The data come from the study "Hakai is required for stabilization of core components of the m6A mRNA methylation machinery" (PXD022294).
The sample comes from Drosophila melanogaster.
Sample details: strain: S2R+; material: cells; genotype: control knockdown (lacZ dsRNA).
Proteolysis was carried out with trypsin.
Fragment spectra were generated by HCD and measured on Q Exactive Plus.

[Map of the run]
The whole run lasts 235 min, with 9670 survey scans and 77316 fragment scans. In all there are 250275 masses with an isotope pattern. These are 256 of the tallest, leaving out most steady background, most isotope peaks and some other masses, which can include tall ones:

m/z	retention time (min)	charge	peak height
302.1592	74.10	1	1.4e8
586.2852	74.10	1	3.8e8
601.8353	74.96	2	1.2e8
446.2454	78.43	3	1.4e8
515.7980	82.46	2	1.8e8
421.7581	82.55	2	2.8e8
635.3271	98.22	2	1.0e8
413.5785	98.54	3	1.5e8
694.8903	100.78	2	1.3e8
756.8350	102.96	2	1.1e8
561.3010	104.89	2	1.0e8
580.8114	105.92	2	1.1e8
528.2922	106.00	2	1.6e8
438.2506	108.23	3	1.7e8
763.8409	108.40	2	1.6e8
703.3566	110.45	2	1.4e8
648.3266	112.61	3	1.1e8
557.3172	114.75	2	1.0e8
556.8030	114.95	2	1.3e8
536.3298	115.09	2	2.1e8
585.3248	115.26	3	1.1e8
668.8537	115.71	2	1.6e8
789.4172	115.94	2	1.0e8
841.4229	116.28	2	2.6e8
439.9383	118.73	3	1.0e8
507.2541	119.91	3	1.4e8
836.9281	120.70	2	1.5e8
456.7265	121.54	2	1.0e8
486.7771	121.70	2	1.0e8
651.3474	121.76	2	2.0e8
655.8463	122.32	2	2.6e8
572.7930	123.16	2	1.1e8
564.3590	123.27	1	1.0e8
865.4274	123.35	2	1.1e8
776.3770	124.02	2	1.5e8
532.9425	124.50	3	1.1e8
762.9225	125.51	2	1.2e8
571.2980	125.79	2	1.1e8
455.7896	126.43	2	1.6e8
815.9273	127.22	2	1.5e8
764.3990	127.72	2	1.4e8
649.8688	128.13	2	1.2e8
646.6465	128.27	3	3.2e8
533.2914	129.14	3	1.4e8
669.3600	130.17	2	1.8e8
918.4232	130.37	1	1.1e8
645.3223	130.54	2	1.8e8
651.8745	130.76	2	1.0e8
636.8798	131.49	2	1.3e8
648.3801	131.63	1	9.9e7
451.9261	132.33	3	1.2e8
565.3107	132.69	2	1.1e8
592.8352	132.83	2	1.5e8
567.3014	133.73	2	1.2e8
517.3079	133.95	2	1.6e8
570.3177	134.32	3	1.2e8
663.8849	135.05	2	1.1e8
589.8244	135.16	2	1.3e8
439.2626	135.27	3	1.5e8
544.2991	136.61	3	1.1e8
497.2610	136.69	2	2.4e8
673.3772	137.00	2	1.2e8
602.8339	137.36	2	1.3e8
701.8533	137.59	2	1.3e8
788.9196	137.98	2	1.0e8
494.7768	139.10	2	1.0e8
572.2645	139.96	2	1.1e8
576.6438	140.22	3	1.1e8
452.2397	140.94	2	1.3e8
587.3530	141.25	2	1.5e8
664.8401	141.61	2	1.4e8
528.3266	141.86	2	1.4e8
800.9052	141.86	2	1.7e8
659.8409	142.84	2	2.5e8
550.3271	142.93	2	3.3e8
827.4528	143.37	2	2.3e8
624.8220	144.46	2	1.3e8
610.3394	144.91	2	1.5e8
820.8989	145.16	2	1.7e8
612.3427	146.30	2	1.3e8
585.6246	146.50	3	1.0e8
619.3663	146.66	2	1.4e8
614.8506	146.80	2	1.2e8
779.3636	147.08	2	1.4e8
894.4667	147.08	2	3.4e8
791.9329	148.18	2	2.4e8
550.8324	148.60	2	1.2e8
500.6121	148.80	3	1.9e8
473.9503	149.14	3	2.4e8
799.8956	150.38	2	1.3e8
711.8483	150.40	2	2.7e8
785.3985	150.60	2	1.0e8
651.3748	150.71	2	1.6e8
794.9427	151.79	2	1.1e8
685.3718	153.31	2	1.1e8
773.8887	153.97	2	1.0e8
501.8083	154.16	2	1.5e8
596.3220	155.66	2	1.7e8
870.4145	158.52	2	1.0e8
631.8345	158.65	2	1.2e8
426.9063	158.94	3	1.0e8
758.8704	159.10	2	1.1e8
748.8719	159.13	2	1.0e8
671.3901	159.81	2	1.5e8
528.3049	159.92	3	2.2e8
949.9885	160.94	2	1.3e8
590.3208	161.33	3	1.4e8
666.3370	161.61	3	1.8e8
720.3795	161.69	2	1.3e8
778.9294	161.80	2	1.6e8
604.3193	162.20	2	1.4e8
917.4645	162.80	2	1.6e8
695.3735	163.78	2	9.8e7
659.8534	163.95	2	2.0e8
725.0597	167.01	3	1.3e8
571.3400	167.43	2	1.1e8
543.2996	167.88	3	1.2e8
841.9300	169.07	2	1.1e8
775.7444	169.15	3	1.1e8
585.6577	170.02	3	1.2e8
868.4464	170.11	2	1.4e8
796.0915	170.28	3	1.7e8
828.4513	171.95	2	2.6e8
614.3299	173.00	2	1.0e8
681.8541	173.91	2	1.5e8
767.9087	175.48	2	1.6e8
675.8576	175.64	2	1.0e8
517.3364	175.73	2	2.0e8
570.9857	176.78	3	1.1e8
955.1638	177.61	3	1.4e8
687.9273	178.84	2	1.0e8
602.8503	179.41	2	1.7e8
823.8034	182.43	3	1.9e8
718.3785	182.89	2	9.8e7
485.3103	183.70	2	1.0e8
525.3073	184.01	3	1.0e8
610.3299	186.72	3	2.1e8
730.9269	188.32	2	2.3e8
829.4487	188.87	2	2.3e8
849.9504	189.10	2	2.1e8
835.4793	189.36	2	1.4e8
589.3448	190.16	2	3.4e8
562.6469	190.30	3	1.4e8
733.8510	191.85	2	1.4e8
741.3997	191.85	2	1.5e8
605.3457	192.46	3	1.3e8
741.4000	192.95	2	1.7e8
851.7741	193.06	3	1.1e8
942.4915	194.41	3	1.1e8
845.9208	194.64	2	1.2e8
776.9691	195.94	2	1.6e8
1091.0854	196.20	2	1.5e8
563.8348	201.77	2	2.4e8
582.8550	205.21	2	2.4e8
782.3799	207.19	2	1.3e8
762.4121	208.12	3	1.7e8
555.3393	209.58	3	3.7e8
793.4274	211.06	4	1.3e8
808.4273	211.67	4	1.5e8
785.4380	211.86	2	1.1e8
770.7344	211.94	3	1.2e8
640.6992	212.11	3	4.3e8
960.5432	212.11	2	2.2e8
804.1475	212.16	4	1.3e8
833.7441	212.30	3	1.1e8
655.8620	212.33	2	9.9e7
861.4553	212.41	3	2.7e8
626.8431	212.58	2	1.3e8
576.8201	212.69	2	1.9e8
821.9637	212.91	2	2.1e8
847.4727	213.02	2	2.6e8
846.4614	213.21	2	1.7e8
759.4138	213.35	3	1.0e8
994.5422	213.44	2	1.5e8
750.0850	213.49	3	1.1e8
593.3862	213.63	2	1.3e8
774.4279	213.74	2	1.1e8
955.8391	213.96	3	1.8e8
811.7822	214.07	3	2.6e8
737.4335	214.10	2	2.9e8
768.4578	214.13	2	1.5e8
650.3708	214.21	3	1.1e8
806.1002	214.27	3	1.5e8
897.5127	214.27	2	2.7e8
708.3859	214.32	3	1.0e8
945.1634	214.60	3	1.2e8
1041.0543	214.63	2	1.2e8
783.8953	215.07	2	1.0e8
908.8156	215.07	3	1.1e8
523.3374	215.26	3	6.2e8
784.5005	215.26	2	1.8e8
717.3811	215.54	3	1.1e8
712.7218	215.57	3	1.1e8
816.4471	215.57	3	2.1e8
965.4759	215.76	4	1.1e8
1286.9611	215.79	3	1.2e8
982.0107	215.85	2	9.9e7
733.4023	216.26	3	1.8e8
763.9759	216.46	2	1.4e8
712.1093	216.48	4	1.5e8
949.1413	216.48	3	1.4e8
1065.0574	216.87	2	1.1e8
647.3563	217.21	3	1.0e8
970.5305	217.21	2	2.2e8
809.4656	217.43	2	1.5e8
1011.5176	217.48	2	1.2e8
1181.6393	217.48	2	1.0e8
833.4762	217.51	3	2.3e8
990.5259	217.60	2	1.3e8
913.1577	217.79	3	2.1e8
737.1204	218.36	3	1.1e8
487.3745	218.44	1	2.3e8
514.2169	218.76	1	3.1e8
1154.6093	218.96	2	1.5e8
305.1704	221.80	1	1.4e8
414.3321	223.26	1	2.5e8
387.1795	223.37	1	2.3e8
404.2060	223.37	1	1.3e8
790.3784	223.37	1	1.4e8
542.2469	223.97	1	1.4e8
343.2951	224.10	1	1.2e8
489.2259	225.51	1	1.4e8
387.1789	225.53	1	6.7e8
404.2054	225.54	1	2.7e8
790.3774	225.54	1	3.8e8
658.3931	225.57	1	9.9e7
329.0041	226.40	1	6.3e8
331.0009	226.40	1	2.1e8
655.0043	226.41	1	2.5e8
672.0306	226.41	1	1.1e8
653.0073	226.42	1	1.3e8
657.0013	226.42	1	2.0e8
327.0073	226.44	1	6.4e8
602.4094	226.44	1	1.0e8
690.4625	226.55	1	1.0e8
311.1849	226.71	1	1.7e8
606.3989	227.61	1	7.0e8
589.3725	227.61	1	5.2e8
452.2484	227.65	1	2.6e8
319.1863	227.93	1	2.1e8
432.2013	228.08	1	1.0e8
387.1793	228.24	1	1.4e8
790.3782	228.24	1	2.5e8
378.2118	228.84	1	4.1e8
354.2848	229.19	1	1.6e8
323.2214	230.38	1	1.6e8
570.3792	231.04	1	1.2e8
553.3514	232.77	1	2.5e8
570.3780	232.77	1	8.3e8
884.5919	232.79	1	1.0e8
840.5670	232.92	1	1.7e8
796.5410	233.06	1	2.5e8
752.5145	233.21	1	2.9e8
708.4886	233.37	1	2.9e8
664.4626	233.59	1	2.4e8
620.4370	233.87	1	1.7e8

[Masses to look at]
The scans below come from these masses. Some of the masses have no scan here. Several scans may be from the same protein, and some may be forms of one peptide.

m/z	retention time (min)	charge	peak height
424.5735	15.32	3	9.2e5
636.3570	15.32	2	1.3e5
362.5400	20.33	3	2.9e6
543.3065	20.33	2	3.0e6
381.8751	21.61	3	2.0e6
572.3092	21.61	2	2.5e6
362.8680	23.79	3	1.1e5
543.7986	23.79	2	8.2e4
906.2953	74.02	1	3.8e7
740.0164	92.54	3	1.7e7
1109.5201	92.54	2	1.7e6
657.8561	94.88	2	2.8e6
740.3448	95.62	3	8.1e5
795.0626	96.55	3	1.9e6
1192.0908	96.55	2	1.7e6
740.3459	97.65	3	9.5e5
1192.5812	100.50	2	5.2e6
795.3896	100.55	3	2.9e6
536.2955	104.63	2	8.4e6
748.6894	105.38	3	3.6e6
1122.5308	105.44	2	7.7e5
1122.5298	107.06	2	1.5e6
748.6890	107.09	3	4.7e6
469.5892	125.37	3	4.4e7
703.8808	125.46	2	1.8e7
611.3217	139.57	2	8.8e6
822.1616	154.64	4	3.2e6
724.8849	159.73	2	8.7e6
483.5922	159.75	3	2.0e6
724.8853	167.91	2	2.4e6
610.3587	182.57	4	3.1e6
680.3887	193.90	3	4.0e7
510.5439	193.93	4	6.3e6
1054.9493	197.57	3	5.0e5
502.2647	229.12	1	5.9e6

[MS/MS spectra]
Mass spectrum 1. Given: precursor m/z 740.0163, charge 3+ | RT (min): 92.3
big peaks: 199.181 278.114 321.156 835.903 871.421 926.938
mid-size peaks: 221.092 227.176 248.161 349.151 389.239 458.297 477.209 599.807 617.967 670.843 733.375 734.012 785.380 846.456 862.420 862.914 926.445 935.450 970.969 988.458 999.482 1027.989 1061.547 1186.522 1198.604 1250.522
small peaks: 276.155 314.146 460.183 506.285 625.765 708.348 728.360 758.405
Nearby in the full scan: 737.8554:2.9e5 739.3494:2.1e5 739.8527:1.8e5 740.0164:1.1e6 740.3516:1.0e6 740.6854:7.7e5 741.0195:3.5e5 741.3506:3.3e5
Peak assignments:
276.155 y2+
389.239 y3+
733.375 y7+
846.456 y8+
1061.547 y10+
1198.604 y11+
599.807 y11++
670.843 y13++
728.360 y14++
785.380 y15++
835.903 y16++
871.421 y17++
935.450 y18++
970.969 y19++
999.482 y20++
1027.989 y21++
221.092 b2+
278.114 b3+
349.151 b4+
477.209 b5+
862.420 y17-H2O++
862.914 y17-NH3++
926.445 y18-H2O++
926.938 y18-NH3++
460.183 b5-NH3+
321.156 a4+
734.012 precursor-H2O+++
314.146 GGAQ internal
Possible peptides: {"YGGAQATNDAAHSQISAADLEK": "99%"}
Protein: Methionine--tRNA ligase, cytoplasmic (MetRS, A1ZBE9)

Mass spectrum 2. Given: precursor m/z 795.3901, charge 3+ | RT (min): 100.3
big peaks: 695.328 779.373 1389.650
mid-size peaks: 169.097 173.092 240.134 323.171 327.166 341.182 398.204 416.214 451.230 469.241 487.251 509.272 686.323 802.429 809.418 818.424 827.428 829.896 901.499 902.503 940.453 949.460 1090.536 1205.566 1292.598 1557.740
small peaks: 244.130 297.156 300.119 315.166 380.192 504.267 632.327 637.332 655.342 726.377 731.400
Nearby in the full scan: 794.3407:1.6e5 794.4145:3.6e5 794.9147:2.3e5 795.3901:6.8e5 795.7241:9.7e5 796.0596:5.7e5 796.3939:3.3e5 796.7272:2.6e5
Peak assignments:
504.267 y4+
632.327 y5+
731.400 y6+
818.424 y7+
1090.536 y10+
1205.566 y11+
1292.598 y12+
1389.650 y13+
695.328 y13++
1557.740 y15+
779.373 y15++
829.896 y16++
949.460 y19++
173.092 b2+
416.214 b5+
487.251 b6+
655.342 b8+
726.377 b9+
827.428 b10+
686.323 y13-H2O++
940.453 y19-H2O++
327.166 b4-H2O+
398.204 b5-H2O+
469.241 b6-H2O+
637.332 b8-H2O+
809.418 b10-H2O+
169.097 AP internal
240.134 AAP internal
244.130 ATA internal
297.156 QSV-H2O internal
300.119 PSN[Deamidated] internal
315.166 QSV internal
341.182 PAAT internal
509.272 PAATPA internal
Possible peptides: {"TATAAAPAATPAPSN[Deamidated]GSQSVQDLEK": "98%"}
Protein: Methionine--tRNA ligase, cytoplasmic (MetRS, A1ZBE9)

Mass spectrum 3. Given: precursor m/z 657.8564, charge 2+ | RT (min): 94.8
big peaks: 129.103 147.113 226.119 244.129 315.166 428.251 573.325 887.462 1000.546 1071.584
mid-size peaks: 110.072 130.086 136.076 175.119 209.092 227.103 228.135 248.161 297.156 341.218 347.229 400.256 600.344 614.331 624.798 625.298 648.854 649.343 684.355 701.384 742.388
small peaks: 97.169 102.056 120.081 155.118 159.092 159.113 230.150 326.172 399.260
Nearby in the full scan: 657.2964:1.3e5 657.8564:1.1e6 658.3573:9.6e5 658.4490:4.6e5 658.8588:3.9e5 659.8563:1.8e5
Peak assignments:
147.113 y1+
248.161 y2+
347.229 y3+
573.325 y5+
701.384 y6+
887.462 y7+
1000.546 y8+
1071.584 y9+
600.344 y10++
244.129 b2+
315.166 b3+
428.251 b4+
614.331 b5+
742.388 b6+
129.103 y1-H2O+
130.086 y1-NH3+
230.150 y2-H2O+
684.355 y6-NH3+
226.119 b2-H2O+
227.103 b2-NH3+
297.156 b3-H2O+
400.256 a4+
648.854 precursor-H2O++
649.343 precursor-NH3++
326.172 PEV internal
102.056 E immonium
159.092 W immonium
Possible peptides: {"DKAIWQPEVTK": "99%"}
Protein: Methionine--tRNA ligase, cytoplasmic (MetRS, A1ZBE9)

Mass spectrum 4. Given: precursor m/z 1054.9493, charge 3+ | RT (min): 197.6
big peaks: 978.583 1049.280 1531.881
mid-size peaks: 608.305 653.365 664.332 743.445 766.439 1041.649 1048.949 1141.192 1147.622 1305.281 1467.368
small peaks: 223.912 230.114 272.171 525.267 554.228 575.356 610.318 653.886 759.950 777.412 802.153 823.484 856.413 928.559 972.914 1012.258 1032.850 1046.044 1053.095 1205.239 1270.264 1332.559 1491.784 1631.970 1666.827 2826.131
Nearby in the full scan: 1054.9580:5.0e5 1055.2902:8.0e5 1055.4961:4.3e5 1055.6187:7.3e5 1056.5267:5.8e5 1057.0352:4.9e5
Peak assignments:
575.356 y5+
743.445 y7+
928.559 y9+
1041.649 y10+
653.886 y12++
1531.881 y15+
766.439 y15++
1141.192 y22++
1205.239 y23++
1305.281 y25++
1467.368 y28++
978.583 y28+++
230.114 b2+
759.950 b14++
1631.970 b15+
608.305 b6-NH3+
1053.095 b20-NH3++
1048.949 precursor-H2O+++
1049.280 precursor-NH3+++
525.267 PLNAE internal
653.365 PLNAEK internal
Possible peptides: {"QTPLNAEKPLVTLLLPAGHQIGKPAPLFAK": "90%"}
Protein: Methionine--tRNA ligase, cytoplasmic (MetRS, A1ZBE9)

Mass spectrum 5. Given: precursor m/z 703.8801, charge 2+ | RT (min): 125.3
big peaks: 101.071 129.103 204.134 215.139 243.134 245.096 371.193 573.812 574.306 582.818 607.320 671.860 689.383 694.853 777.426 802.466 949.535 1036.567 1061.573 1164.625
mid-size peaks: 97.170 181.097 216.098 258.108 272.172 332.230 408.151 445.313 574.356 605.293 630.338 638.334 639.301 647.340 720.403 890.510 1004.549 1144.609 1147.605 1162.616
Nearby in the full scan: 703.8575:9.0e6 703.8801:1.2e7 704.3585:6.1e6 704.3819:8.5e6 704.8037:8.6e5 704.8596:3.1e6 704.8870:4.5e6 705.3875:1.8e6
Peak assignments:
204.134 y2+
332.230 y3+
445.313 y4+
574.356 y5+
689.383 y6+
802.466 y7+
949.535 y8+
1036.567 y9+
1164.625 y10+
582.818 y10++
647.340 y11++
243.134 b2+
371.193 b3+
605.293 b5+
129.103 y1-H2O+
1147.605 y10-NH3+
573.812 y10-H2O++
574.306 y10-NH3++
638.334 y11-H2O++
215.139 a2+
216.098 QS internal
258.108 EQ internal
101.071 Q immonium
Possible peptides: {"LEQSFIDELKGK": "99%"}
Protein: Methionine--tRNA ligase, cytoplasmic (MetRS, A1ZBE9)
Probably co-isolated: M[Oxidation]PTGNIGISFTPR, charge 2, m/z 703.86; its peaks: b2+ 245.096, y2+ 272.172, y5+ 607.320, y6+ 720.403, y7+ 777.426, y8+ 890.510, y9+ 1004.549, y10+ 1061.573, y11+ 1162.616

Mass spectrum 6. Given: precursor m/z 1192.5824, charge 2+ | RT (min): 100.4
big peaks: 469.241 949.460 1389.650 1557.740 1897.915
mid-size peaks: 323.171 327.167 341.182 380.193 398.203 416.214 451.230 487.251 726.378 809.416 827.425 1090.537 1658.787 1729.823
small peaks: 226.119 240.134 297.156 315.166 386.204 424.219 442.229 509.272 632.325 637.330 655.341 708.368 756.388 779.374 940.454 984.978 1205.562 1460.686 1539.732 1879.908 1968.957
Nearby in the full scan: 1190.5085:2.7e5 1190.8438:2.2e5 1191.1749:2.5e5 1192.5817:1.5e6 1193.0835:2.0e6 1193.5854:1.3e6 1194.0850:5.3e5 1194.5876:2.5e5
Same neutral mass as scan 2, in a different charge state and at about the same time. Recurring here: that scan's b10+, y5+, y10+, y11+, y13+, y15+, y15++ and y19++.
Peak assignments:
632.325 y5+
1090.537 y10+
1205.562 y11+
1389.650 y13+
1460.686 y14+
1557.740 y15+
779.374 y15++
1658.787 y16+
1729.823 y17+
1897.915 y19+
949.460 y19++
1968.957 y20+
984.978 y20++
416.214 b5+
487.251 b6+
655.341 b8+
726.378 b9+
827.425 b10+
1539.732 y15-H2O+
1879.908 y19-H2O+
940.454 y19-H2O++
327.167 b4-H2O+
398.203 b5-H2O+
469.241 b6-H2O+
637.330 b8-H2O+
708.368 b9-H2O+
809.416 b10-H2O+
240.134 AAP internal
297.156 QSV-H2O internal
315.166 QSV internal
341.182 PAAT internal
509.272 PAATPA internal
Possible peptides: {"TATAAAPAATPAPSN[Deamidated]GSQSVQDLEK": "90%"}
Protein: Methionine--tRNA ligase, cytoplasmic (MetRS, A1ZBE9)

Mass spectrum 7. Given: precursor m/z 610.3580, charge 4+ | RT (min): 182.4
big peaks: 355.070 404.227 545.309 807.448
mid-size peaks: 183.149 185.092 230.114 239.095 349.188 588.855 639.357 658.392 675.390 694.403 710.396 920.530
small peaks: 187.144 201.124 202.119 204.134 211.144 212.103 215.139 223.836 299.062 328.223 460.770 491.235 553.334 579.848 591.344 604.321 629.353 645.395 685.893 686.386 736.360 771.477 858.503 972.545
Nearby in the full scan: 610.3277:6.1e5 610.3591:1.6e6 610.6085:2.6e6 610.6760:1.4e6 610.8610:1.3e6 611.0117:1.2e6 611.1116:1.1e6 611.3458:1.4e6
Compared with scan 4, this peptide measures about 724.42 Da lighter. Shared peaks include scan 4's b2+. Shifted by that mass, divided by the ion's charge: scan 4's y9+ to 204.134 (y2+ here), y15+ to 807.448 (y8+ here), y15++ to 404.227 (y8++ here).
Peak assignments:
204.134 y2+
639.357 y6+
710.396 y7+
807.448 y8+
404.227 y8++
920.530 y9+
460.770 y9++
230.114 b2+
212.103 b2-H2O+
736.360 b7-H2O+
694.403 b13-H2O++
202.119 a2+
183.149 PL-CO internal
187.144 TL-CO internal
201.124 VT internal
211.144 PL internal
215.139 TL internal
328.223 TLL internal
491.235 PAGHQ internal
604.321 PAGHQI internal
Possible peptides: {"QTPLNAEKPLVTLLLPAGHQIGK": "90%"}
Protein: Methionine--tRNA ligase, cytoplasmic (MetRS, A1ZBE9)

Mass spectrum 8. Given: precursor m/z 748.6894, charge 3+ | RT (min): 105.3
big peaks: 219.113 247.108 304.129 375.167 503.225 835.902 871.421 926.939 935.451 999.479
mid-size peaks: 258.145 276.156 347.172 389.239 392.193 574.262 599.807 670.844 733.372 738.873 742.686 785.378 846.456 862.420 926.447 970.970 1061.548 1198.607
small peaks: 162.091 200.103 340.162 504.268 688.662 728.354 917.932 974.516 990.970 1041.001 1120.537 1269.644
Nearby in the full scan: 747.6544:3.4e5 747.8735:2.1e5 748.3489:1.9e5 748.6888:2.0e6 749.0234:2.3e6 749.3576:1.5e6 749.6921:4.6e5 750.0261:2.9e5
Against scan 1, the neutral mass is about 26.02 Da heavier. Shared peaks include scan 1's y13++, y14++, y15++, y16++, y17++, y18++, y19++ and y20++. Shifted by that mass: scan 1's b2+ to 247.108, b3+ to 304.129, b4+ to 375.167, b5+ to 503.225.
Peak assignments:
276.156 y2+
389.239 y3+
504.268 y4+
733.372 y7+
846.456 y8+
974.516 y9+
1061.548 y10+
1198.607 y11+
599.807 y11++
1269.644 y12+
670.844 y13++
728.354 y14++
785.378 y15++
835.902 y16++
871.421 y17++
935.451 y18++
970.970 y19++
999.479 y20++
247.108 b2+
304.129 b3+
375.167 b4+
503.225 b5+
574.262 b6+
258.145 y2-H2O+
862.420 y17-H2O++
926.447 y18-H2O++
926.939 y18-NH3++
990.970 y20-NH3++
162.091 a1+
219.113 a2+
347.172 a4+
742.686 precursor-H2O+++
200.103 AQ internal
Possible peptides: {"[Delta:H(2)C(2)]-YGGAQATNDAAHSQISAADLEK": "85%"}
Protein: Methionine--tRNA ligase, cytoplasmic (MetRS, A1ZBE9)

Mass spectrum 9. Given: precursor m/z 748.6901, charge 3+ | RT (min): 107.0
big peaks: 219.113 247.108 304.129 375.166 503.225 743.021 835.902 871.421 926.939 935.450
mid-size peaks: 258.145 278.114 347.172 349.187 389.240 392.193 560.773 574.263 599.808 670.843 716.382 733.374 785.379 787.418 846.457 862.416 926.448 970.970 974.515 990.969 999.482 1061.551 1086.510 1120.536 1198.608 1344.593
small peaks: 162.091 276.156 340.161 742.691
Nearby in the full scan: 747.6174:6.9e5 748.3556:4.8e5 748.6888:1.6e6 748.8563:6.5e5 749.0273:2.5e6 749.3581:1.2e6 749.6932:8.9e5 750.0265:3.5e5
The same precursor as scan 8, but 2 min later. Shared peaks include scan 8's y11++, y13++, y15++, y16++, y17++, y18++, y19++ and y20++.
Peak assignments:
276.156 y2+
389.240 y3+
733.374 y7+
846.457 y8+
974.515 y9+
1061.551 y10+
1198.608 y11+
599.808 y11++
670.843 y13++
785.379 y15++
835.902 y16++
871.421 y17++
935.450 y18++
970.970 y19++
999.482 y20++
247.108 b2+
304.129 b3+
375.166 b4+
503.225 b5+
574.263 b6+
258.145 y2-H2O+
862.416 y17-H2O++
926.448 y18-H2O++
926.939 y18-NH3++
990.969 y20-NH3++
162.091 a1+
219.113 a2+
347.172 a4+
742.691 precursor-H2O+++
743.021 precursor-NH3+++
Possible peptides: {"[Delta:H(2)C(2)]-YGGAQATNDAAHSQISAADLEK": "90%"}
Protein: Methionine--tRNA ligase, cytoplasmic (MetRS, A1ZBE9)

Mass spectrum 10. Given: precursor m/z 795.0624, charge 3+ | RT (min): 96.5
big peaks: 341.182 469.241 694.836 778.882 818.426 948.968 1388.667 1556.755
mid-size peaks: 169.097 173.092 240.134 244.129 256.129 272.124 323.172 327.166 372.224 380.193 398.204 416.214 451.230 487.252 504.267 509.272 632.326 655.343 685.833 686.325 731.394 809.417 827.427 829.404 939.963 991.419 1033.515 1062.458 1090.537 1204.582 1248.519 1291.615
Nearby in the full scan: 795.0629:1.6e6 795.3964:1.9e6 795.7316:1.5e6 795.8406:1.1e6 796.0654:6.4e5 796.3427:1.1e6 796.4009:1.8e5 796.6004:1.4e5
Against scan 2, this peptide measures about 0.98 Da lighter. Recurring here: scan 2's b6+, b8+, b10+, y4+, y5+, y6+, y7+ and y10+. Moved by the same mass, divided by the ion's charge: scan 2's y11+ to 1204.582, y12+ to 1291.615, y13+ to 1388.667, y13++ to 694.836, y15+ to 1556.755.
Peak assignments:
504.267 y4+
632.326 y5+
731.394 y6+
818.426 y7+
1033.515 y9+
1090.537 y10+
1204.582 y11+
1291.615 y12+
1388.667 y13+
694.836 y13++
1556.755 y15+
778.882 y15++
829.404 y16++
948.968 y19++
173.092 b2+
416.214 b5+
487.252 b6+
655.343 b8+
827.427 b10+
685.833 y13-H2O++
686.325 y13-NH3++
939.963 y19-H2O++
256.129 b3-H2O+
327.166 b4-H2O+
398.204 b5-H2O+
469.241 b6-H2O+
809.417 b10-H2O+
169.097 AP internal
240.134 AAP internal
244.129 ATA internal
341.182 PAAT internal
509.272 PAATPA internal
Possible peptides: {"TATAAAPAATPAPSNGSQSVQDLEK": "99%"}
Protein: Methionine--tRNA ligase, cytoplasmic (MetRS, A1ZBE9)

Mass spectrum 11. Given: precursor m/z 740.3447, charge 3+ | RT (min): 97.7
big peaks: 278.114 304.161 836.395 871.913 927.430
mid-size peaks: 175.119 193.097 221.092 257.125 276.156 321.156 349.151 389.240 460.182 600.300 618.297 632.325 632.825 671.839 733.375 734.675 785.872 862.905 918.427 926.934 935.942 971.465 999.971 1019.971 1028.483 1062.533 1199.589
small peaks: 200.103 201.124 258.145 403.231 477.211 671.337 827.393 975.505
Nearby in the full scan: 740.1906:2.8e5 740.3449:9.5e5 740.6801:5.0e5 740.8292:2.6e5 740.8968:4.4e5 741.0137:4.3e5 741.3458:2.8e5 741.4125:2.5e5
Compared with scan 1, the neutral mass is about 0.99 Da heavier. The peaks in common include scan 1's b2+, b3+, b4+, b5+, y2+, y3+ and y7+. Shifted by that mass, divided by the ion's charge: scan 1's y10+ to 1062.533, y11+ to 1199.589, y11++ to 600.300, y13++ to 671.337, y15++ to 785.872.
Peak assignments:
276.156 y2+
389.240 y3+
733.375 y7+
975.505 y9+
1062.533 y10+
1199.589 y11+
600.300 y11++
671.337 y13++
785.872 y15++
836.395 y16++
871.913 y17++
935.942 y18++
971.465 y19++
999.971 y20++
1028.483 y21++
221.092 b2+
278.114 b3+
349.151 b4+
477.211 b5+
258.145 y2-H2O+
827.393 y16-H2O++
862.905 y17-H2O++
926.934 y18-H2O++
927.430 y18-NH3++
1019.971 y21-NH3++
460.182 b5-NH3+
193.097 a2+
321.156 a4+
734.675 precursor-NH3+++
200.103 AQ internal
201.124 IS internal
257.125 GAQ internal
671.839 y13++ M+1
Possible peptides: {"YGGAQATNDAAHSQ[Deamidated]ISAADLEK": "98%"}
Protein: Methionine--tRNA ligase, cytoplasmic (MetRS, A1ZBE9)

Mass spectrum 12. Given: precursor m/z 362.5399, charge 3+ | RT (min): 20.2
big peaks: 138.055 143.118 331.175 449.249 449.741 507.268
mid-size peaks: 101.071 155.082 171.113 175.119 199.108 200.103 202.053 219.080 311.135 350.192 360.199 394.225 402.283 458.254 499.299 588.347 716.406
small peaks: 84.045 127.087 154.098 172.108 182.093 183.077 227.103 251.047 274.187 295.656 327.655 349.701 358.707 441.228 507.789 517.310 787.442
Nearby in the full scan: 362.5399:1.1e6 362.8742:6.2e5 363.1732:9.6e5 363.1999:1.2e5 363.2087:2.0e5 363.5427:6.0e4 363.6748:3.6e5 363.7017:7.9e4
Peak assignments:
175.119 y1+
274.187 y2+
402.283 y3+
517.310 y4+
588.347 y5+
716.406 y6+
358.707 y6++
787.442 y7+
394.225 y7++
458.254 y8++
507.789 y9++
171.113 b2+
499.299 y4-H2O+
349.701 y6-H2O++
350.192 y6-NH3++
449.249 y8-H2O++
449.741 y8-NH3++
143.118 a2+
172.108 QA-CO internal
200.103 QA internal
84.045 Q-NH3 immonium
101.071 Q immonium
Possible peptides: {"AVQAQADKVR": "99%"}
Protein: Methionine--tRNA ligase, cytoplasmic (MetRS, A1ZBE9)

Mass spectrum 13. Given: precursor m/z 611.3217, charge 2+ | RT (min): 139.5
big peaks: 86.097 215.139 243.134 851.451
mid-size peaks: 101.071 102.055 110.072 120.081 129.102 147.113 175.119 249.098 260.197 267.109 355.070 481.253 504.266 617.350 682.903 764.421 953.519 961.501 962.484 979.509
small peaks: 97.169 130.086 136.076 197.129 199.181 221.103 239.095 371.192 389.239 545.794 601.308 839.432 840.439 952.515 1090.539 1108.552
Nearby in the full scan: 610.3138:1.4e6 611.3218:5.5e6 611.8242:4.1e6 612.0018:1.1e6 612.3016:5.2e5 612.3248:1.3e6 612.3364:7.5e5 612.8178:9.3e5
Compared with scan 5, the neutral mass is about 185.12 Da lighter. Shared peaks include scan 5's b2+ and b3+. Shifted by that mass: scan 5's y3+ to 147.113 (y1+ here), y4+ to 260.197 (y2+ here), y5+ to 389.239 (y3+ here), y6+ to 504.266 (y4+ here), y7+ to 617.350 (y5+ here).
Peak assignments:
147.113 y1+
260.197 y2+
389.239 y3+
504.266 y4+
617.350 y5+
764.421 y6+
851.451 y7+
979.509 y8+
1108.552 y9+
243.134 b2+
371.192 b3+
129.102 y1-H2O+
130.086 y1-NH3+
961.501 y8-H2O+
962.484 y8-NH3+
481.253 y8-H2O++
1090.539 y9-H2O+
215.139 a2+
86.097 L/I immonium
101.071 Q immonium
102.055 E immonium
120.081 F immonium
Possible peptides: {"LEQSFIDELK": "99%"}
Protein: Methionine--tRNA ligase, cytoplasmic (MetRS, A1ZBE9)

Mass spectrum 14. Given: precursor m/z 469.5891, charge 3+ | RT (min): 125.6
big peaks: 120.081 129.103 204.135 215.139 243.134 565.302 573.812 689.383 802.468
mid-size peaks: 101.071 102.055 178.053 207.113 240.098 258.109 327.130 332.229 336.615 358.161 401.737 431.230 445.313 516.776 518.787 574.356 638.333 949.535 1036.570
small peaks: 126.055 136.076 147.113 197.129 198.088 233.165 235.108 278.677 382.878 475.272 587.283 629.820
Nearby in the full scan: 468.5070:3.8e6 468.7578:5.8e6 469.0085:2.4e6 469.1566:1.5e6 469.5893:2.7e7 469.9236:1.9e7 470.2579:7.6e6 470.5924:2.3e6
The same neutral mass as scan 5, in a different charge state and at about the same time. Recurring here: scan 5's y2+, y3+, y4+, y5+, y6+, y7+, y8+ and y9+.
Peak assignments:
147.113 y1+
204.135 y2+
332.229 y3+
445.313 y4+
574.356 y5+
689.383 y6+
802.468 y7+
401.737 y7++
949.535 y8+
475.272 y8++
1036.570 y9+
518.787 y9++
243.134 b2+
129.103 y1-H2O+
278.677 y5-H2O++
573.812 y10-H2O++
638.333 y11-H2O++
587.283 b5-H2O+
215.139 a2+
207.113 SF-CO internal
235.108 SF internal
240.098 EQ-H2O internal
258.109 EQ internal
358.161 IDE internal
101.071 Q immonium
102.055 E immonium
120.081 F immonium
Possible peptides: {"LEQSFIDELKGK": "99%"}
Protein: Methionine--tRNA ligase, cytoplasmic (MetRS, A1ZBE9)

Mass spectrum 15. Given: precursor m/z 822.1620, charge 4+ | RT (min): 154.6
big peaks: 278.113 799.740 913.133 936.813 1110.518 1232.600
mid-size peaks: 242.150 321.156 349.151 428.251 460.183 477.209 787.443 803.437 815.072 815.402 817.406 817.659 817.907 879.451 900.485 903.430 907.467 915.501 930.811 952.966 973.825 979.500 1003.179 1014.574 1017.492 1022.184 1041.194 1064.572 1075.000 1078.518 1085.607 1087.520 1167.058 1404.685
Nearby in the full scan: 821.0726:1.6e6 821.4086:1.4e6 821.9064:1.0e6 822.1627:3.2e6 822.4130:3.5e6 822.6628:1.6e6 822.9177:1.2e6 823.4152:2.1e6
Peak assignments:
787.443 y7+
915.501 y8+
1014.574 y9+
1085.607 y10+
900.485 y17++
1064.572 y20++
879.451 y25+++
913.133 y26+++
936.813 y27+++
979.500 y28+++
1003.179 y29+++
1022.184 y30+++
1041.194 y31+++
278.113 b3+
349.151 b4+
477.209 b5+
460.183 b5-NH3+
321.156 a4+
817.406 precursor-H2O++++
817.659 precursor-NH3++++
242.150 QI internal
428.251 EKAV internal
817.907 precursor-NH3++++ M+1
Possible peptides: {"YGGAQATNDAAHSQISAADLEKAVQAQADKVR isolated at M+1": "85%"}
Protein: Methionine--tRNA ligase, cytoplasmic (MetRS, A1ZBE9)

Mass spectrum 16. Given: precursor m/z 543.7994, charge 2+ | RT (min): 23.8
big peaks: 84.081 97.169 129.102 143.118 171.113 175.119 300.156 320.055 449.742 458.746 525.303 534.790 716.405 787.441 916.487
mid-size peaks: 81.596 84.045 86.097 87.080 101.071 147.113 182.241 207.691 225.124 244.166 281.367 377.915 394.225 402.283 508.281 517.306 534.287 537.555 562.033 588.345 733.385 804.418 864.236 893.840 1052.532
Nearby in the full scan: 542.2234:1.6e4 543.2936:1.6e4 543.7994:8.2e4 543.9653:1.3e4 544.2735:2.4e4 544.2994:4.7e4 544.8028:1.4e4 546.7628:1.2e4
Relative to scan 12, this peptide measures about 0.99 Da heavier. Shared peaks include scan 12's b2+, y1+, y3+, y4+, y5+, y6+, y7+ and y7++. Moved by the same mass, divided by the ion's charge: scan 12's y8++ to 458.746, y9++ to 508.281.
Peak assignments:
175.119 y1+
402.283 y3+
517.306 y4+
588.345 y5+
716.405 y6+
787.441 y7+
394.225 y7++
916.487 y8+
458.746 y8++
508.281 y9++
171.113 b2+
300.156 b3+
449.742 y8-H2O++
143.118 a2+
534.790 precursor-H2O++
84.045 Q-NH3 immonium
84.081 K-NH3 immonium
101.071 Q immonium
Possible peptides: {"AVQ[Deamidated]AQADKVR": "99%"}
Protein: Methionine--tRNA ligase, cytoplasmic (MetRS, A1ZBE9)

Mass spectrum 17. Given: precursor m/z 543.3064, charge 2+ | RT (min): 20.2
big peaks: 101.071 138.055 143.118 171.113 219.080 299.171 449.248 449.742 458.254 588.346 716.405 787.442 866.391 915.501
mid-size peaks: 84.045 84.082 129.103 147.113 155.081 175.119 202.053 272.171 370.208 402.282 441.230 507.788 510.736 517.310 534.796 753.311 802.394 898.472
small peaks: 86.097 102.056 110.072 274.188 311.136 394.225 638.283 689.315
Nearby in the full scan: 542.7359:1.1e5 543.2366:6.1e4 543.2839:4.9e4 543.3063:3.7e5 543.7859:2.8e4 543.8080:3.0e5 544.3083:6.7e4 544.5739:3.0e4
The same neutral mass as scan 12, in a different charge state and at about the same time. Recurring here: scan 12's y3+, y4+, y5+, y6+, y7+, y7++, y8++ and y9++.
Peak assignments:
175.119 y1+
274.188 y2+
402.282 y3+
517.310 y4+
588.346 y5+
716.405 y6+
787.442 y7+
394.225 y7++
915.501 y8+
458.254 y8++
507.788 y9++
171.113 b2+
299.171 b3+
370.208 b4+
898.472 y8-NH3+
449.248 y8-H2O++
449.742 y8-NH3++
143.118 a2+
534.796 precursor-NH3++
84.045 Q-NH3 immonium
84.082 K-NH3 immonium
101.071 Q immonium
Possible peptides: {"AVQAQADKVR": "99%"}
Protein: Methionine--tRNA ligase, cytoplasmic (MetRS, A1ZBE9)

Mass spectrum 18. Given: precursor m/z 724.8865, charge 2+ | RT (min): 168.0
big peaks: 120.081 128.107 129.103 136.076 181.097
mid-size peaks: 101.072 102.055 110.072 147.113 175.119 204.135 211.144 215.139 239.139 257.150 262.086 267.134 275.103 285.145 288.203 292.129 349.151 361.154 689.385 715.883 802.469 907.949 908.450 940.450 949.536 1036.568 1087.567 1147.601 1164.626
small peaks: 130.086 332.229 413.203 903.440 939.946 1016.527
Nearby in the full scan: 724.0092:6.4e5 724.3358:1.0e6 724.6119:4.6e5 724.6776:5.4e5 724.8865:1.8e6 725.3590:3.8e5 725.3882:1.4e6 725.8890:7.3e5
Against scan 5, the neutral mass is about 42.01 Da heavier. Recurring here: scan 5's y2+, y3+, y6+, y7+, y8+, y9+ and y10+. Shifted by that mass: scan 5's b2+ to 285.145, b3+ to 413.203.
Peak assignments:
147.113 y1+
204.135 y2+
332.229 y3+
689.385 y6+
802.469 y7+
949.536 y8+
1036.568 y9+
1164.626 y10+
285.145 b2+
413.203 b3+
129.103 y1-H2O+
130.086 y1-NH3+
1147.601 y10-NH3+
267.134 b2-H2O+
128.107 a1+
257.150 a2+
715.883 precursor-H2O++
101.072 Q immonium
102.055 E immonium
120.081 F immonium
Possible peptides: {"[Acetyl]-LEQSFIDELKGK": "80%"}
Protein: Methionine--tRNA ligase, cytoplasmic (MetRS, A1ZBE9), if the peptide is right

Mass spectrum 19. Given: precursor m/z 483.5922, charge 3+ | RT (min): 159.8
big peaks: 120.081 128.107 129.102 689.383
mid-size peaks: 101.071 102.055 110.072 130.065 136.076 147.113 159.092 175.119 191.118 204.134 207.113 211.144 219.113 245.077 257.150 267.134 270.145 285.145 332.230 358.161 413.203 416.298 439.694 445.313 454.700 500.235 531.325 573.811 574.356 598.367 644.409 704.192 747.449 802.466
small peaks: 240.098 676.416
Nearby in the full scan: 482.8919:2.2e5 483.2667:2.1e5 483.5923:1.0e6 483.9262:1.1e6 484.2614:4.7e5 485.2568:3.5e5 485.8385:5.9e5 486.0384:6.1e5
Compared with scan 5, the neutral mass is about 42.01 Da heavier. Shared peaks include scan 5's y2+, y3+, y4+, y5+, y6+ and y7+. Shifted by that mass: scan 5's b2+ to 285.145, b3+ to 413.203.
Peak assignments:
147.113 y1+
204.134 y2+
332.230 y3+
445.313 y4+
574.356 y5+
689.383 y6+
802.466 y7+
285.145 b2+
413.203 b3+
500.235 b4+
129.102 y1-H2O+
573.811 y10-H2O++
267.134 b2-H2O+
128.107 a1+
257.150 a2+
245.077 DE internal
358.161 IDE internal
101.071 Q immonium
102.055 E immonium
120.081 F immonium
Possible peptides: {"[Acetyl]-LEQSFIDELKGK": "90%"}
Protein: Methionine--tRNA ligase, cytoplasmic (MetRS, A1ZBE9)

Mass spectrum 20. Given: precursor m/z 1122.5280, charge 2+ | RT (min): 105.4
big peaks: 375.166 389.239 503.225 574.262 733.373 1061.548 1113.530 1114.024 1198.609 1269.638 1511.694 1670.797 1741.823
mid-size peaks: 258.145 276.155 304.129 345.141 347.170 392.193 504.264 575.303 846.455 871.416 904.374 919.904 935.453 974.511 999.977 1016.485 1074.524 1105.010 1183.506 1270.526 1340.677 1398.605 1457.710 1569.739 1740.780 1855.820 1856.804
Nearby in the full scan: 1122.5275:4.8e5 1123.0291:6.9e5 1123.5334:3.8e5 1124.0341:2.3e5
The same neutral mass as scan 8, in a different charge state and at about the same time. The peaks in common include that scan's y7+, y8+, y9+, y10+, y11+, y12+, y17++ and y18++.
Peak assignments:
276.155 y2+
389.239 y3+
504.264 y4+
575.303 y5+
733.373 y7+
846.455 y8+
974.511 y9+
1061.548 y10+
1198.609 y11+
1269.638 y12+
1340.677 y13+
1569.739 y15+
1670.797 y16+
1741.823 y17+
871.416 y17++
935.453 y18++
304.129 b3+
375.166 b4+
503.225 b5+
574.262 b6+
904.374 b9+
1183.506 b12+
1270.526 b13+
1398.605 b14+
1511.694 b15+
1740.780 b18+
1855.820 b19+
258.145 y2-H2O+
919.904 b19-NH3++
347.170 a4+
1113.530 precursor-H2O++
1114.024 precursor-NH3++
345.141 SAAD internal
Possible peptides: {"[Delta:H(2)C(2)]-YGGAQATNDAAHSQISAADLEK": "90%"}
Protein: Methionine--tRNA ligase, cytoplasmic (MetRS, A1ZBE9)

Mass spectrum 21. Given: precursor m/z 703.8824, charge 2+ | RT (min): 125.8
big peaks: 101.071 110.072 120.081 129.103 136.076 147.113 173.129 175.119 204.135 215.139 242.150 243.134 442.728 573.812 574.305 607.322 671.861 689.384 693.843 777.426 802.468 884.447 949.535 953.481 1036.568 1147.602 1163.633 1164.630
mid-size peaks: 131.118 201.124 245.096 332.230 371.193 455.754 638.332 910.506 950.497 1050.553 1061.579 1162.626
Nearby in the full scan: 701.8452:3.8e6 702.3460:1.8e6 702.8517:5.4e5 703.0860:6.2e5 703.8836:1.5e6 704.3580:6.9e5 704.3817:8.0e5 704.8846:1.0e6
Same precursor as scan 5 and at about the same time. The peaks in common include that scan's b3+, y2+, y3+, y6+, y7+, y8+, y9+ and y10+.
Peak assignments:
147.113 y1+
204.135 y2+
332.230 y3+
689.384 y6+
802.468 y7+
949.535 y8+
1036.568 y9+
1164.630 y10+
243.134 b2+
371.193 b3+
129.103 y1-H2O+
1147.602 y10-NH3+
573.812 y10-H2O++
574.305 y10-NH3++
638.332 y11-H2O++
215.139 a2+
101.071 Q immonium
120.081 F immonium
Possible peptides: {"LEQSFIDELKGK": "99%"}
Protein: Methionine--tRNA ligase, cytoplasmic (MetRS, A1ZBE9)

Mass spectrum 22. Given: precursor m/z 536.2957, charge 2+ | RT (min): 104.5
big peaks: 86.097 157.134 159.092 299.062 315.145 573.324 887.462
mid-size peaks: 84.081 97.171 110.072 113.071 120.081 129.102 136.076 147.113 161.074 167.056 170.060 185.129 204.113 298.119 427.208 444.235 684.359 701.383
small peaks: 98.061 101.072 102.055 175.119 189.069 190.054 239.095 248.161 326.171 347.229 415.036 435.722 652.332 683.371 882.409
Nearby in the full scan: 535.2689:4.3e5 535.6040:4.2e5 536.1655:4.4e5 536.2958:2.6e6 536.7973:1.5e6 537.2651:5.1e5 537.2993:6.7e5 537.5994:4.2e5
Compared with scan 3, this peptide measures about 243.12 Da lighter. Recurring here: scan 3's y1+, y2+, y3+, y5+, y6+ and y7+. Shifted by that mass: that scan's b4+ to 185.129 (b2+ here).
Peak assignments:
147.113 y1+
248.161 y2+
347.229 y3+
573.324 y5+
701.383 y6+
887.462 y7+
444.235 y7++
185.129 b2+
129.102 y1-H2O+
683.371 y6-H2O+
684.359 y6-NH3+
435.722 y7-NH3++
157.134 a2+
315.145 WQ internal
326.171 PEV internal
84.081 K-NH3 immonium
86.097 L/I immonium
101.072 Q immonium
102.055 E immonium
159.092 W immonium
Possible peptides: {"AIWQPEVTK": "99%"}
Protein: Methionine--tRNA ligase, cytoplasmic (MetRS, A1ZBE9)

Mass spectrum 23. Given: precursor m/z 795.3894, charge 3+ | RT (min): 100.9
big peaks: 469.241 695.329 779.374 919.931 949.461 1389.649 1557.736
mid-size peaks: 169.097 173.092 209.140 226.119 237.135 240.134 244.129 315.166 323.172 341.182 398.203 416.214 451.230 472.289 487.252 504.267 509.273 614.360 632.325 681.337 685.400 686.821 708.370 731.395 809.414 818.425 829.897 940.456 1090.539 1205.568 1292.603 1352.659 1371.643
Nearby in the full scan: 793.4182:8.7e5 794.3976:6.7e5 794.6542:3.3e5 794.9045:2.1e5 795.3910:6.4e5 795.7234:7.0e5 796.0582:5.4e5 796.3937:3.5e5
The same precursor as scan 2. Shared peaks include that scan's y11+, y12+, y13+, y13++, y15+, y15++, y16++ and y19++.
Peak assignments:
504.267 y4+
632.325 y5+
731.395 y6+
818.425 y7+
1090.539 y10+
1205.568 y11+
1292.603 y12+
1389.649 y13+
695.329 y13++
1557.736 y15+
779.374 y15++
829.897 y16++
949.461 y19++
173.092 b2+
416.214 b5+
487.252 b6+
1371.643 y13-H2O+
686.821 y13-NH3++
940.456 y19-H2O++
398.203 b5-H2O+
469.241 b6-H2O+
708.370 b9-H2O+
809.414 b10-H2O+
169.097 AP internal
226.119 ATA-H2O internal
240.134 AAP internal
244.129 ATA internal
315.166 QSV internal
341.182 PAAT internal
509.273 PAATPA internal
Possible peptides: {"TATAAAPAATPAPSN[Deamidated]GSQSVQDLEK": "95%"}
Protein: Methionine--tRNA ligase, cytoplasmic (MetRS, A1ZBE9)

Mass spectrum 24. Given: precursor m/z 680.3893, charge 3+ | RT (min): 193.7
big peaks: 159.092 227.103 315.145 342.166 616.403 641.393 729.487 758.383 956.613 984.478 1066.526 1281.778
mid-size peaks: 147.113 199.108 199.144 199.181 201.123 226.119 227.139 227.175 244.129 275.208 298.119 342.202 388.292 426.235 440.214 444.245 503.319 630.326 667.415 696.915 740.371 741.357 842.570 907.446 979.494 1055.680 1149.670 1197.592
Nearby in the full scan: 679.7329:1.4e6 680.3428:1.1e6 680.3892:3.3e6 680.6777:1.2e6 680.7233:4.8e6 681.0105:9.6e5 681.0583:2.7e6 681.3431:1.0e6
Peak assignments:
147.113 y1+
275.208 y2+
388.292 y3+
503.319 y4+
616.403 y5+
729.487 y6+
842.570 y7+
956.613 y8+
1055.680 y9+
1281.778 y11+
641.393 y11++
244.129 b2+
444.245 b4+
630.326 b5+
758.383 b6+
984.478 b8+
1197.592 b10+
696.915 y12-NH3++
226.119 b2-H2O+
227.103 b2-NH3+
426.235 b4-H2O+
740.371 b6-H2O+
741.357 b6-NH3+
1066.526 b9-NH3+
199.181 IL-CO internal
201.123 TV internal
227.175 IL internal
315.145 WQ internal
342.202 LLD internal
440.214 PEVN internal
159.092 W immonium
Possible peptides: {"DKTVWQPEVNILLDLKK": "99%"}
Protein: Methionine--tRNA ligase, cytoplasmic (MetRS, A1ZBE9)

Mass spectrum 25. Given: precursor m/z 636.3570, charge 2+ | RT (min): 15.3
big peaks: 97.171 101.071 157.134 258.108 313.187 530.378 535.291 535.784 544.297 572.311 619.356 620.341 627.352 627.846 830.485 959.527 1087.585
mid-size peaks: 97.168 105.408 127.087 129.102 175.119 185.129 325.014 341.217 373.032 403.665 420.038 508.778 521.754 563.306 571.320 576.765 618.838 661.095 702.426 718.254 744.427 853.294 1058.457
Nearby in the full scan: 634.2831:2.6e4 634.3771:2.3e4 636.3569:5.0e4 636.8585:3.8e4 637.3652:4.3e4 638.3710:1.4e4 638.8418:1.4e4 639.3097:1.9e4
Peak assignments:
530.378 y4+
702.426 y6+
830.485 y7+
959.527 y8+
1087.585 y9+
544.297 y9++
185.129 b2+
313.187 b3+
563.306 b10++
129.102 y1-H2O+
535.291 y9-H2O++
535.784 y9-NH3++
157.134 a2+
627.352 precursor-H2O++
627.846 precursor-NH3++
258.108 QE internal
101.071 Q immonium
Possible peptides: {"AIQEQGDKVRK": "99%"}
Protein: Methionine--tRNA ligase, cytoplasmic (MetRS, A1ZBE9)

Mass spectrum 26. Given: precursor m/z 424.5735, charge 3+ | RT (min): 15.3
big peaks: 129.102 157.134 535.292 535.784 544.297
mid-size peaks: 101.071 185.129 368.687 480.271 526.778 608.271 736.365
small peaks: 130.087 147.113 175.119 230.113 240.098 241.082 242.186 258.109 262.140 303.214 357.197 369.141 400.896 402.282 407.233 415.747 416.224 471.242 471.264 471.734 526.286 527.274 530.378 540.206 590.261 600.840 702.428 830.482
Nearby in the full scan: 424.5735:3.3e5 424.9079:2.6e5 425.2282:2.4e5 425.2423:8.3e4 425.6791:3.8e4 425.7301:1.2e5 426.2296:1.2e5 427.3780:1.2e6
The same neutral mass as scan 25, in a different charge state and at about the same time. The peaks in common include scan 25's b2+, y4+, y6+, y7+ and y9++.
Peak assignments:
147.113 y1+
303.214 y2+
402.282 y3+
530.378 y4+
702.428 y6+
830.482 y7+
415.747 y7++
480.271 y8++
544.297 y9++
600.840 y10++
400.896 y10+++
185.129 b2+
129.102 y1-H2O+
130.087 y1-NH3+
407.233 y7-NH3++
471.264 y8-H2O++
535.292 y9-H2O++
535.784 y9-NH3++
157.134 a2+
230.113 QE-CO internal
240.098 QE-H2O internal
258.109 QE internal
101.071 Q immonium
Possible peptides: {"AIQEQGDKVRK": "99%"}
Protein: Methionine--tRNA ligase, cytoplasmic (MetRS, A1ZBE9)

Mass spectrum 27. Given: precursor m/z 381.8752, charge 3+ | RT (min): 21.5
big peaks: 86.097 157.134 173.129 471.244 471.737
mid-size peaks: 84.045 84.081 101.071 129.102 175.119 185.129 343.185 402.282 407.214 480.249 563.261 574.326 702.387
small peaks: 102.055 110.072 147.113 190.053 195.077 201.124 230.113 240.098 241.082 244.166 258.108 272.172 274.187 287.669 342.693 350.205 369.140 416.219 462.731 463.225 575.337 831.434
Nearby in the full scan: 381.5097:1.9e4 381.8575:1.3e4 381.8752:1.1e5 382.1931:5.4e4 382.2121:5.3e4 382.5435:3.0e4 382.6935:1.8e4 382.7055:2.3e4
Compared with scan 26, this peptide measures about 128.09 Da lighter. Shared peaks include scan 26's b2+. Shifted by that mass: that scan's y2+ to 175.119 (y1+ here), y3+ to 274.187 (y2+ here), y4+ to 402.282 (y3+ here), y6+ to 574.326 (y5+ here), y7+ to 702.387 (y6+ here).
Peak assignments:
175.119 y1+
274.187 y2+
402.282 y3+
574.326 y5+
287.669 y5++
702.387 y6+
831.434 y7+
416.219 y7++
480.249 y8++
185.129 b2+
342.693 y6-H2O++
343.185 y6-NH3++
407.214 y7-H2O++
471.244 y8-H2O++
471.737 y8-NH3++
157.134 a2+
230.113 QE-CO internal
240.098 QE-H2O internal
258.108 QE internal
84.045 E-H2O immonium
84.081 K-NH3 immonium
86.097 L/I immonium
101.071 Q immonium
102.055 E immonium
Possible peptides: {"AIQEQGDKVR": "99%"}
Protein: Methionine--tRNA ligase, cytoplasmic (MetRS, A1ZBE9)

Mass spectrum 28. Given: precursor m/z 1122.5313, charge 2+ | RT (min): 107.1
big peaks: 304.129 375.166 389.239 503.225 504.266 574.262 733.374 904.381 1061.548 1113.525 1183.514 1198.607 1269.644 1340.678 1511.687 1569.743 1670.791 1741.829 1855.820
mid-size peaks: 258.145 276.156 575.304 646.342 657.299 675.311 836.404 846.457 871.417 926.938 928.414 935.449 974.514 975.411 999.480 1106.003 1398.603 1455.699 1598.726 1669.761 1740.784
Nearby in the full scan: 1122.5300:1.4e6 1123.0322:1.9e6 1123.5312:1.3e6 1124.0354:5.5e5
Same neutral mass as scan 9, at another charge and at about the same time. Shared peaks include scan 9's y7+, y8+, y9+, y10+, y11+, y17++, y18++ and y20++.
Peak assignments:
276.156 y2+
389.239 y3+
504.266 y4+
575.304 y5+
646.342 y6+
733.374 y7+
846.457 y8+
974.514 y9+
1061.548 y10+
1198.607 y11+
1269.644 y12+
1340.678 y13+
1455.699 y14+
1569.743 y15+
1670.791 y16+
1741.829 y17+
871.417 y17++
935.449 y18++
999.480 y20++
304.129 b3+
375.166 b4+
503.225 b5+
574.262 b6+
675.311 b7+
904.381 b9+
975.411 b10+
1183.514 b12+
1398.603 b14+
1511.687 b15+
1598.726 b16+
1669.761 b17+
1740.784 b18+
1855.820 b19+
928.414 b19++
258.145 y2-H2O+
926.938 y18-NH3++
657.299 b7-H2O+
1113.525 precursor-H2O++
Possible peptides: {"[Delta:H(2)C(2)]-YGGAQATNDAAHSQISAADLEK": "85%"}
Protein: Methionine--tRNA ligase, cytoplasmic (MetRS, A1ZBE9)

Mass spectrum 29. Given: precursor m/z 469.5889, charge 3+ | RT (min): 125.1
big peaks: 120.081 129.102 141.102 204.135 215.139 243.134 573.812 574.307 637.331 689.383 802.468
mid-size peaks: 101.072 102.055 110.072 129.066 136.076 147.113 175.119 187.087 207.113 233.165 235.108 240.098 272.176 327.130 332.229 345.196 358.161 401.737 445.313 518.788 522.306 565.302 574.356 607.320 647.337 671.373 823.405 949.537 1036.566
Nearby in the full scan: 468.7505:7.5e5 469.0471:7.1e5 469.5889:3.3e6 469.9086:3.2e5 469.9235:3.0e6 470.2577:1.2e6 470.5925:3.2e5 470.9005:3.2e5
Same precursor as scan 14 and at about the same time. Shared peaks include that scan's y4+, y5+, y6+, y7+, y7++, y8+, y9+ and y9++.
Peak assignments:
147.113 y1+
204.135 y2+
332.229 y3+
445.313 y4+
574.356 y5+
689.383 y6+
345.196 y6++
802.468 y7+
401.737 y7++
949.537 y8+
1036.566 y9+
518.788 y9++
647.337 y11++
243.134 b2+
129.102 y1-H2O+
671.373 y6-H2O+
573.812 y10-H2O++
574.307 y10-NH3++
215.139 a2+
207.113 SF-CO internal
235.108 SF internal
358.161 IDE internal
101.072 Q immonium
102.055 E immonium
120.081 F immonium
Possible peptides: {"LEQSFIDELKGK": "99%"}
Protein: Methionine--tRNA ligase, cytoplasmic (MetRS, A1ZBE9)

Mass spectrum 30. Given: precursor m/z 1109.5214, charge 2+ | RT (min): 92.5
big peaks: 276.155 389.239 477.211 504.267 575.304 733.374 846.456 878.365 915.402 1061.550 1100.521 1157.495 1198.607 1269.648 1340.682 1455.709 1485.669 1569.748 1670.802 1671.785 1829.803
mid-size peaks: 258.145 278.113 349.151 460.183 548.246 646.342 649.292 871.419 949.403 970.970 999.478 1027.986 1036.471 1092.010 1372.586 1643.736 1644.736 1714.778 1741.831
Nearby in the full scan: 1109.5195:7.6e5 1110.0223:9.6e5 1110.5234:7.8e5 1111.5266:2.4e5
Same neutral mass as scan 1, at another charge and at about the same time. The peaks in common include that scan's y7+, y8+, y10+, y11+, y17++, y19++, y20++ and y21++.
Peak assignments:
276.155 y2+
389.239 y3+
504.267 y4+
575.304 y5+
646.342 y6+
733.374 y7+
846.456 y8+
1061.550 y10+
1198.607 y11+
1269.648 y12+
1340.682 y13+
1455.709 y14+
1569.748 y15+
1670.802 y16+
1741.831 y17+
871.419 y17++
970.970 y19++
999.478 y20++
1027.986 y21++
278.113 b3+
349.151 b4+
477.211 b5+
548.246 b6+
649.292 b7+
878.365 b9+
949.403 b10+
1157.495 b12+
1372.586 b14+
1485.669 b15+
1643.736 b17+
1714.778 b18+
1829.803 b19+
915.402 b19++
1036.471 b21++
258.145 y2-H2O+
460.183 b5-NH3+
1100.521 precursor-H2O++
1644.736 b17+ M+1
Possible peptides: {"YGGAQATNDAAHSQISAADLEK": "99%"}
Protein: Methionine--tRNA ligase, cytoplasmic (MetRS, A1ZBE9)

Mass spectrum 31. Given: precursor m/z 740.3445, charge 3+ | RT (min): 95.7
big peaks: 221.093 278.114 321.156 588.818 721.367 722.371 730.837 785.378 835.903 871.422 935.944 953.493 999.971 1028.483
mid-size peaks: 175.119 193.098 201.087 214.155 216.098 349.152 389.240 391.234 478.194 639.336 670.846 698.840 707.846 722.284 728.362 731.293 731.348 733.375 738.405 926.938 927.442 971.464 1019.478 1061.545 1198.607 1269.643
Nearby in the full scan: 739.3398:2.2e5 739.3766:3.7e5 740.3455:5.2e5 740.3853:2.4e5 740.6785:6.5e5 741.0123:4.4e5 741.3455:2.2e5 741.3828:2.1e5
The same precursor as scan 11, but 2 min earlier. A modification may sit on another residue here, which would move the fragments between the two sites. Shared peaks include scan 11's b3+, b4+, y3+, y7+, y18++, y19++, y20++ and y21++.
Peak assignments:
389.240 y3+
733.375 y7+
1061.545 y10+
1198.607 y11+
1269.643 y12+
670.846 y13++
728.362 y14++
785.378 y15++
835.903 y16++
871.422 y17++
935.944 y18++
971.464 y19++
999.971 y20++
1028.483 y21++
221.093 b2+
278.114 b3+
349.152 b4+
478.194 b5+
926.938 y18-H2O++
1019.478 y21-H2O++
193.098 a2+
321.156 a4+
201.087 AQ[Deamidated] internal
216.098 TN internal
927.442 y18-H2O++ M+1
Possible peptides: {"YGGAQ[Deamidated]ATNDAAHSQISAADLEK": "99%"}
Protein: Methionine--tRNA ligase, cytoplasmic (MetRS, A1ZBE9)

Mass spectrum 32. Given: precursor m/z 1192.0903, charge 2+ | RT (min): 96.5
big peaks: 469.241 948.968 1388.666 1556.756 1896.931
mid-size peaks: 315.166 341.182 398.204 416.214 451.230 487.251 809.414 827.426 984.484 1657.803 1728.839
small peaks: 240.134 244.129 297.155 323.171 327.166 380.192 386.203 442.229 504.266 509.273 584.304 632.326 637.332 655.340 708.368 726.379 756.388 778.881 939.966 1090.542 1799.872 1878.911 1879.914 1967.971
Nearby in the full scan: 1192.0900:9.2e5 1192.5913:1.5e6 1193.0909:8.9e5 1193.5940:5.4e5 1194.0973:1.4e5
The same neutral mass as scan 10, at another charge and at about the same time. The peaks in common include scan 10's b10+, y4+, y5+, y10+, y13+, y15+, y15++ and y19++.
Peak assignments:
504.266 y4+
632.326 y5+
1090.542 y10+
1388.666 y13+
1556.756 y15+
778.881 y15++
1657.803 y16+
1728.839 y17+
1799.872 y18+
1896.931 y19+
948.968 y19++
1967.971 y20+
984.484 y20++
416.214 b5+
487.251 b6+
584.304 b7+
655.340 b8+
726.379 b9+
827.426 b10+
1879.914 b21+
1878.911 y19-H2O+
939.966 y19-H2O++
327.166 b4-H2O+
398.204 b5-H2O+
469.241 b6-H2O+
637.332 b8-H2O+
708.368 b9-H2O+
809.414 b10-H2O+
240.134 AAP internal
244.129 ATA internal
297.155 QSV-H2O internal
315.166 QSV internal
341.182 PAAT internal
509.273 PAATPA internal
Possible peptides: {"TATAAAPAATPAPSNGSQSVQDLEK": "90%"}
Protein: Methionine--tRNA ligase, cytoplasmic (MetRS, A1ZBE9)

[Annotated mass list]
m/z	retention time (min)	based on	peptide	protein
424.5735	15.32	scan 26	AIQEQGDKVRK	MetRS
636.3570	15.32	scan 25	AIQEQGDKVRK	MetRS
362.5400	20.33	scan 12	AVQAQADKVR	MetRS
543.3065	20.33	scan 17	AVQAQADKVR	MetRS
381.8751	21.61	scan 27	AIQEQGDKVR	MetRS
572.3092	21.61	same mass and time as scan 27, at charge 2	AIQEQGDKVR	MetRS
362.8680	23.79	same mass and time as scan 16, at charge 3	AVQ[Deamidated]AQADKVR	MetRS
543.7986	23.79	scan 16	AVQ[Deamidated]AQADKVR	MetRS
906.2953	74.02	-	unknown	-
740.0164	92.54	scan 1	YGGAQATNDAAHSQISAADLEK	MetRS
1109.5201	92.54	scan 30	YGGAQATNDAAHSQISAADLEK	MetRS
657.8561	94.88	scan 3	DKAIWQPEVTK	MetRS
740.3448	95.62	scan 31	YGGAQ[Deamidated]ATNDAAHSQISAADLEK	MetRS
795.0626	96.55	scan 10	TATAAAPAATPAPSNGSQSVQDLEK	MetRS
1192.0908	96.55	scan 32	TATAAAPAATPAPSNGSQSVQDLEK	MetRS
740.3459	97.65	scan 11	YGGAQATNDAAHSQ[Deamidated]ISAADLEK	MetRS
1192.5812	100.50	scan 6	TATAAAPAATPAPSN[Deamidated]GSQSVQDLEK	MetRS
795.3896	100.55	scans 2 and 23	TATAAAPAATPAPSN[Deamidated]GSQSVQDLEK	MetRS
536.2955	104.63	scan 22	AIWQPEVTK	MetRS
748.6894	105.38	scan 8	[Delta:H(2)C(2)]-YGGAQATNDAAHSQISAADLEK	MetRS
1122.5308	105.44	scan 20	[Delta:H(2)C(2)]-YGGAQATNDAAHSQISAADLEK	MetRS
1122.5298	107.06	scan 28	[Delta:H(2)C(2)]-YGGAQATNDAAHSQISAADLEK	MetRS
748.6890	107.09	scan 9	[Delta:H(2)C(2)]-YGGAQATNDAAHSQISAADLEK	MetRS
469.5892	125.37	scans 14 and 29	LEQSFIDELKGK	MetRS
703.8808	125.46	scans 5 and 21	LEQSFIDELKGK	MetRS
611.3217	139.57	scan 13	LEQSFIDELK	MetRS
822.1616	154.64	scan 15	YGGAQATNDAAHSQISAADLEKAVQAQADKVR isolated at M+1	MetRS
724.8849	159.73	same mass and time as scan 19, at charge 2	[Acetyl]-LEQSFIDELKGK	MetRS
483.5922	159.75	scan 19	[Acetyl]-LEQSFIDELKGK	MetRS
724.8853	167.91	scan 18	[Acetyl]-LEQSFIDELKGK (uncertain)	MetRS, if the peptide is right
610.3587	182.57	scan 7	QTPLNAEKPLVTLLLPAGHQIGK	MetRS
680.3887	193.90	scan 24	DKTVWQPEVNILLDLKK	MetRS
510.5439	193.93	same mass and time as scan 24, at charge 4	DKTVWQPEVNILLDLKK	MetRS
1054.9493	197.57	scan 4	QTPLNAEKPLVTLLLPAGHQIGKPAPLFAK	MetRS
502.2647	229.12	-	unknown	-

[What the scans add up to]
- Scans 1, 2, 3, 4, 5, 6, 7, 8, 9, 10, 11, 12, 13, 14, 15, 16, 17, 19, 20, 21, 22, 23, 24, 25, 26, 27, 28, 29, 30, 31 and 32: 13 peptides of Methionine--tRNA ligase, cytoplasmic (MetRS, A1ZBE9). These scans cover residues 767-840, 848-858, 873-908 and 915-931 of its 1022 residues. Scan 18 may belong here too.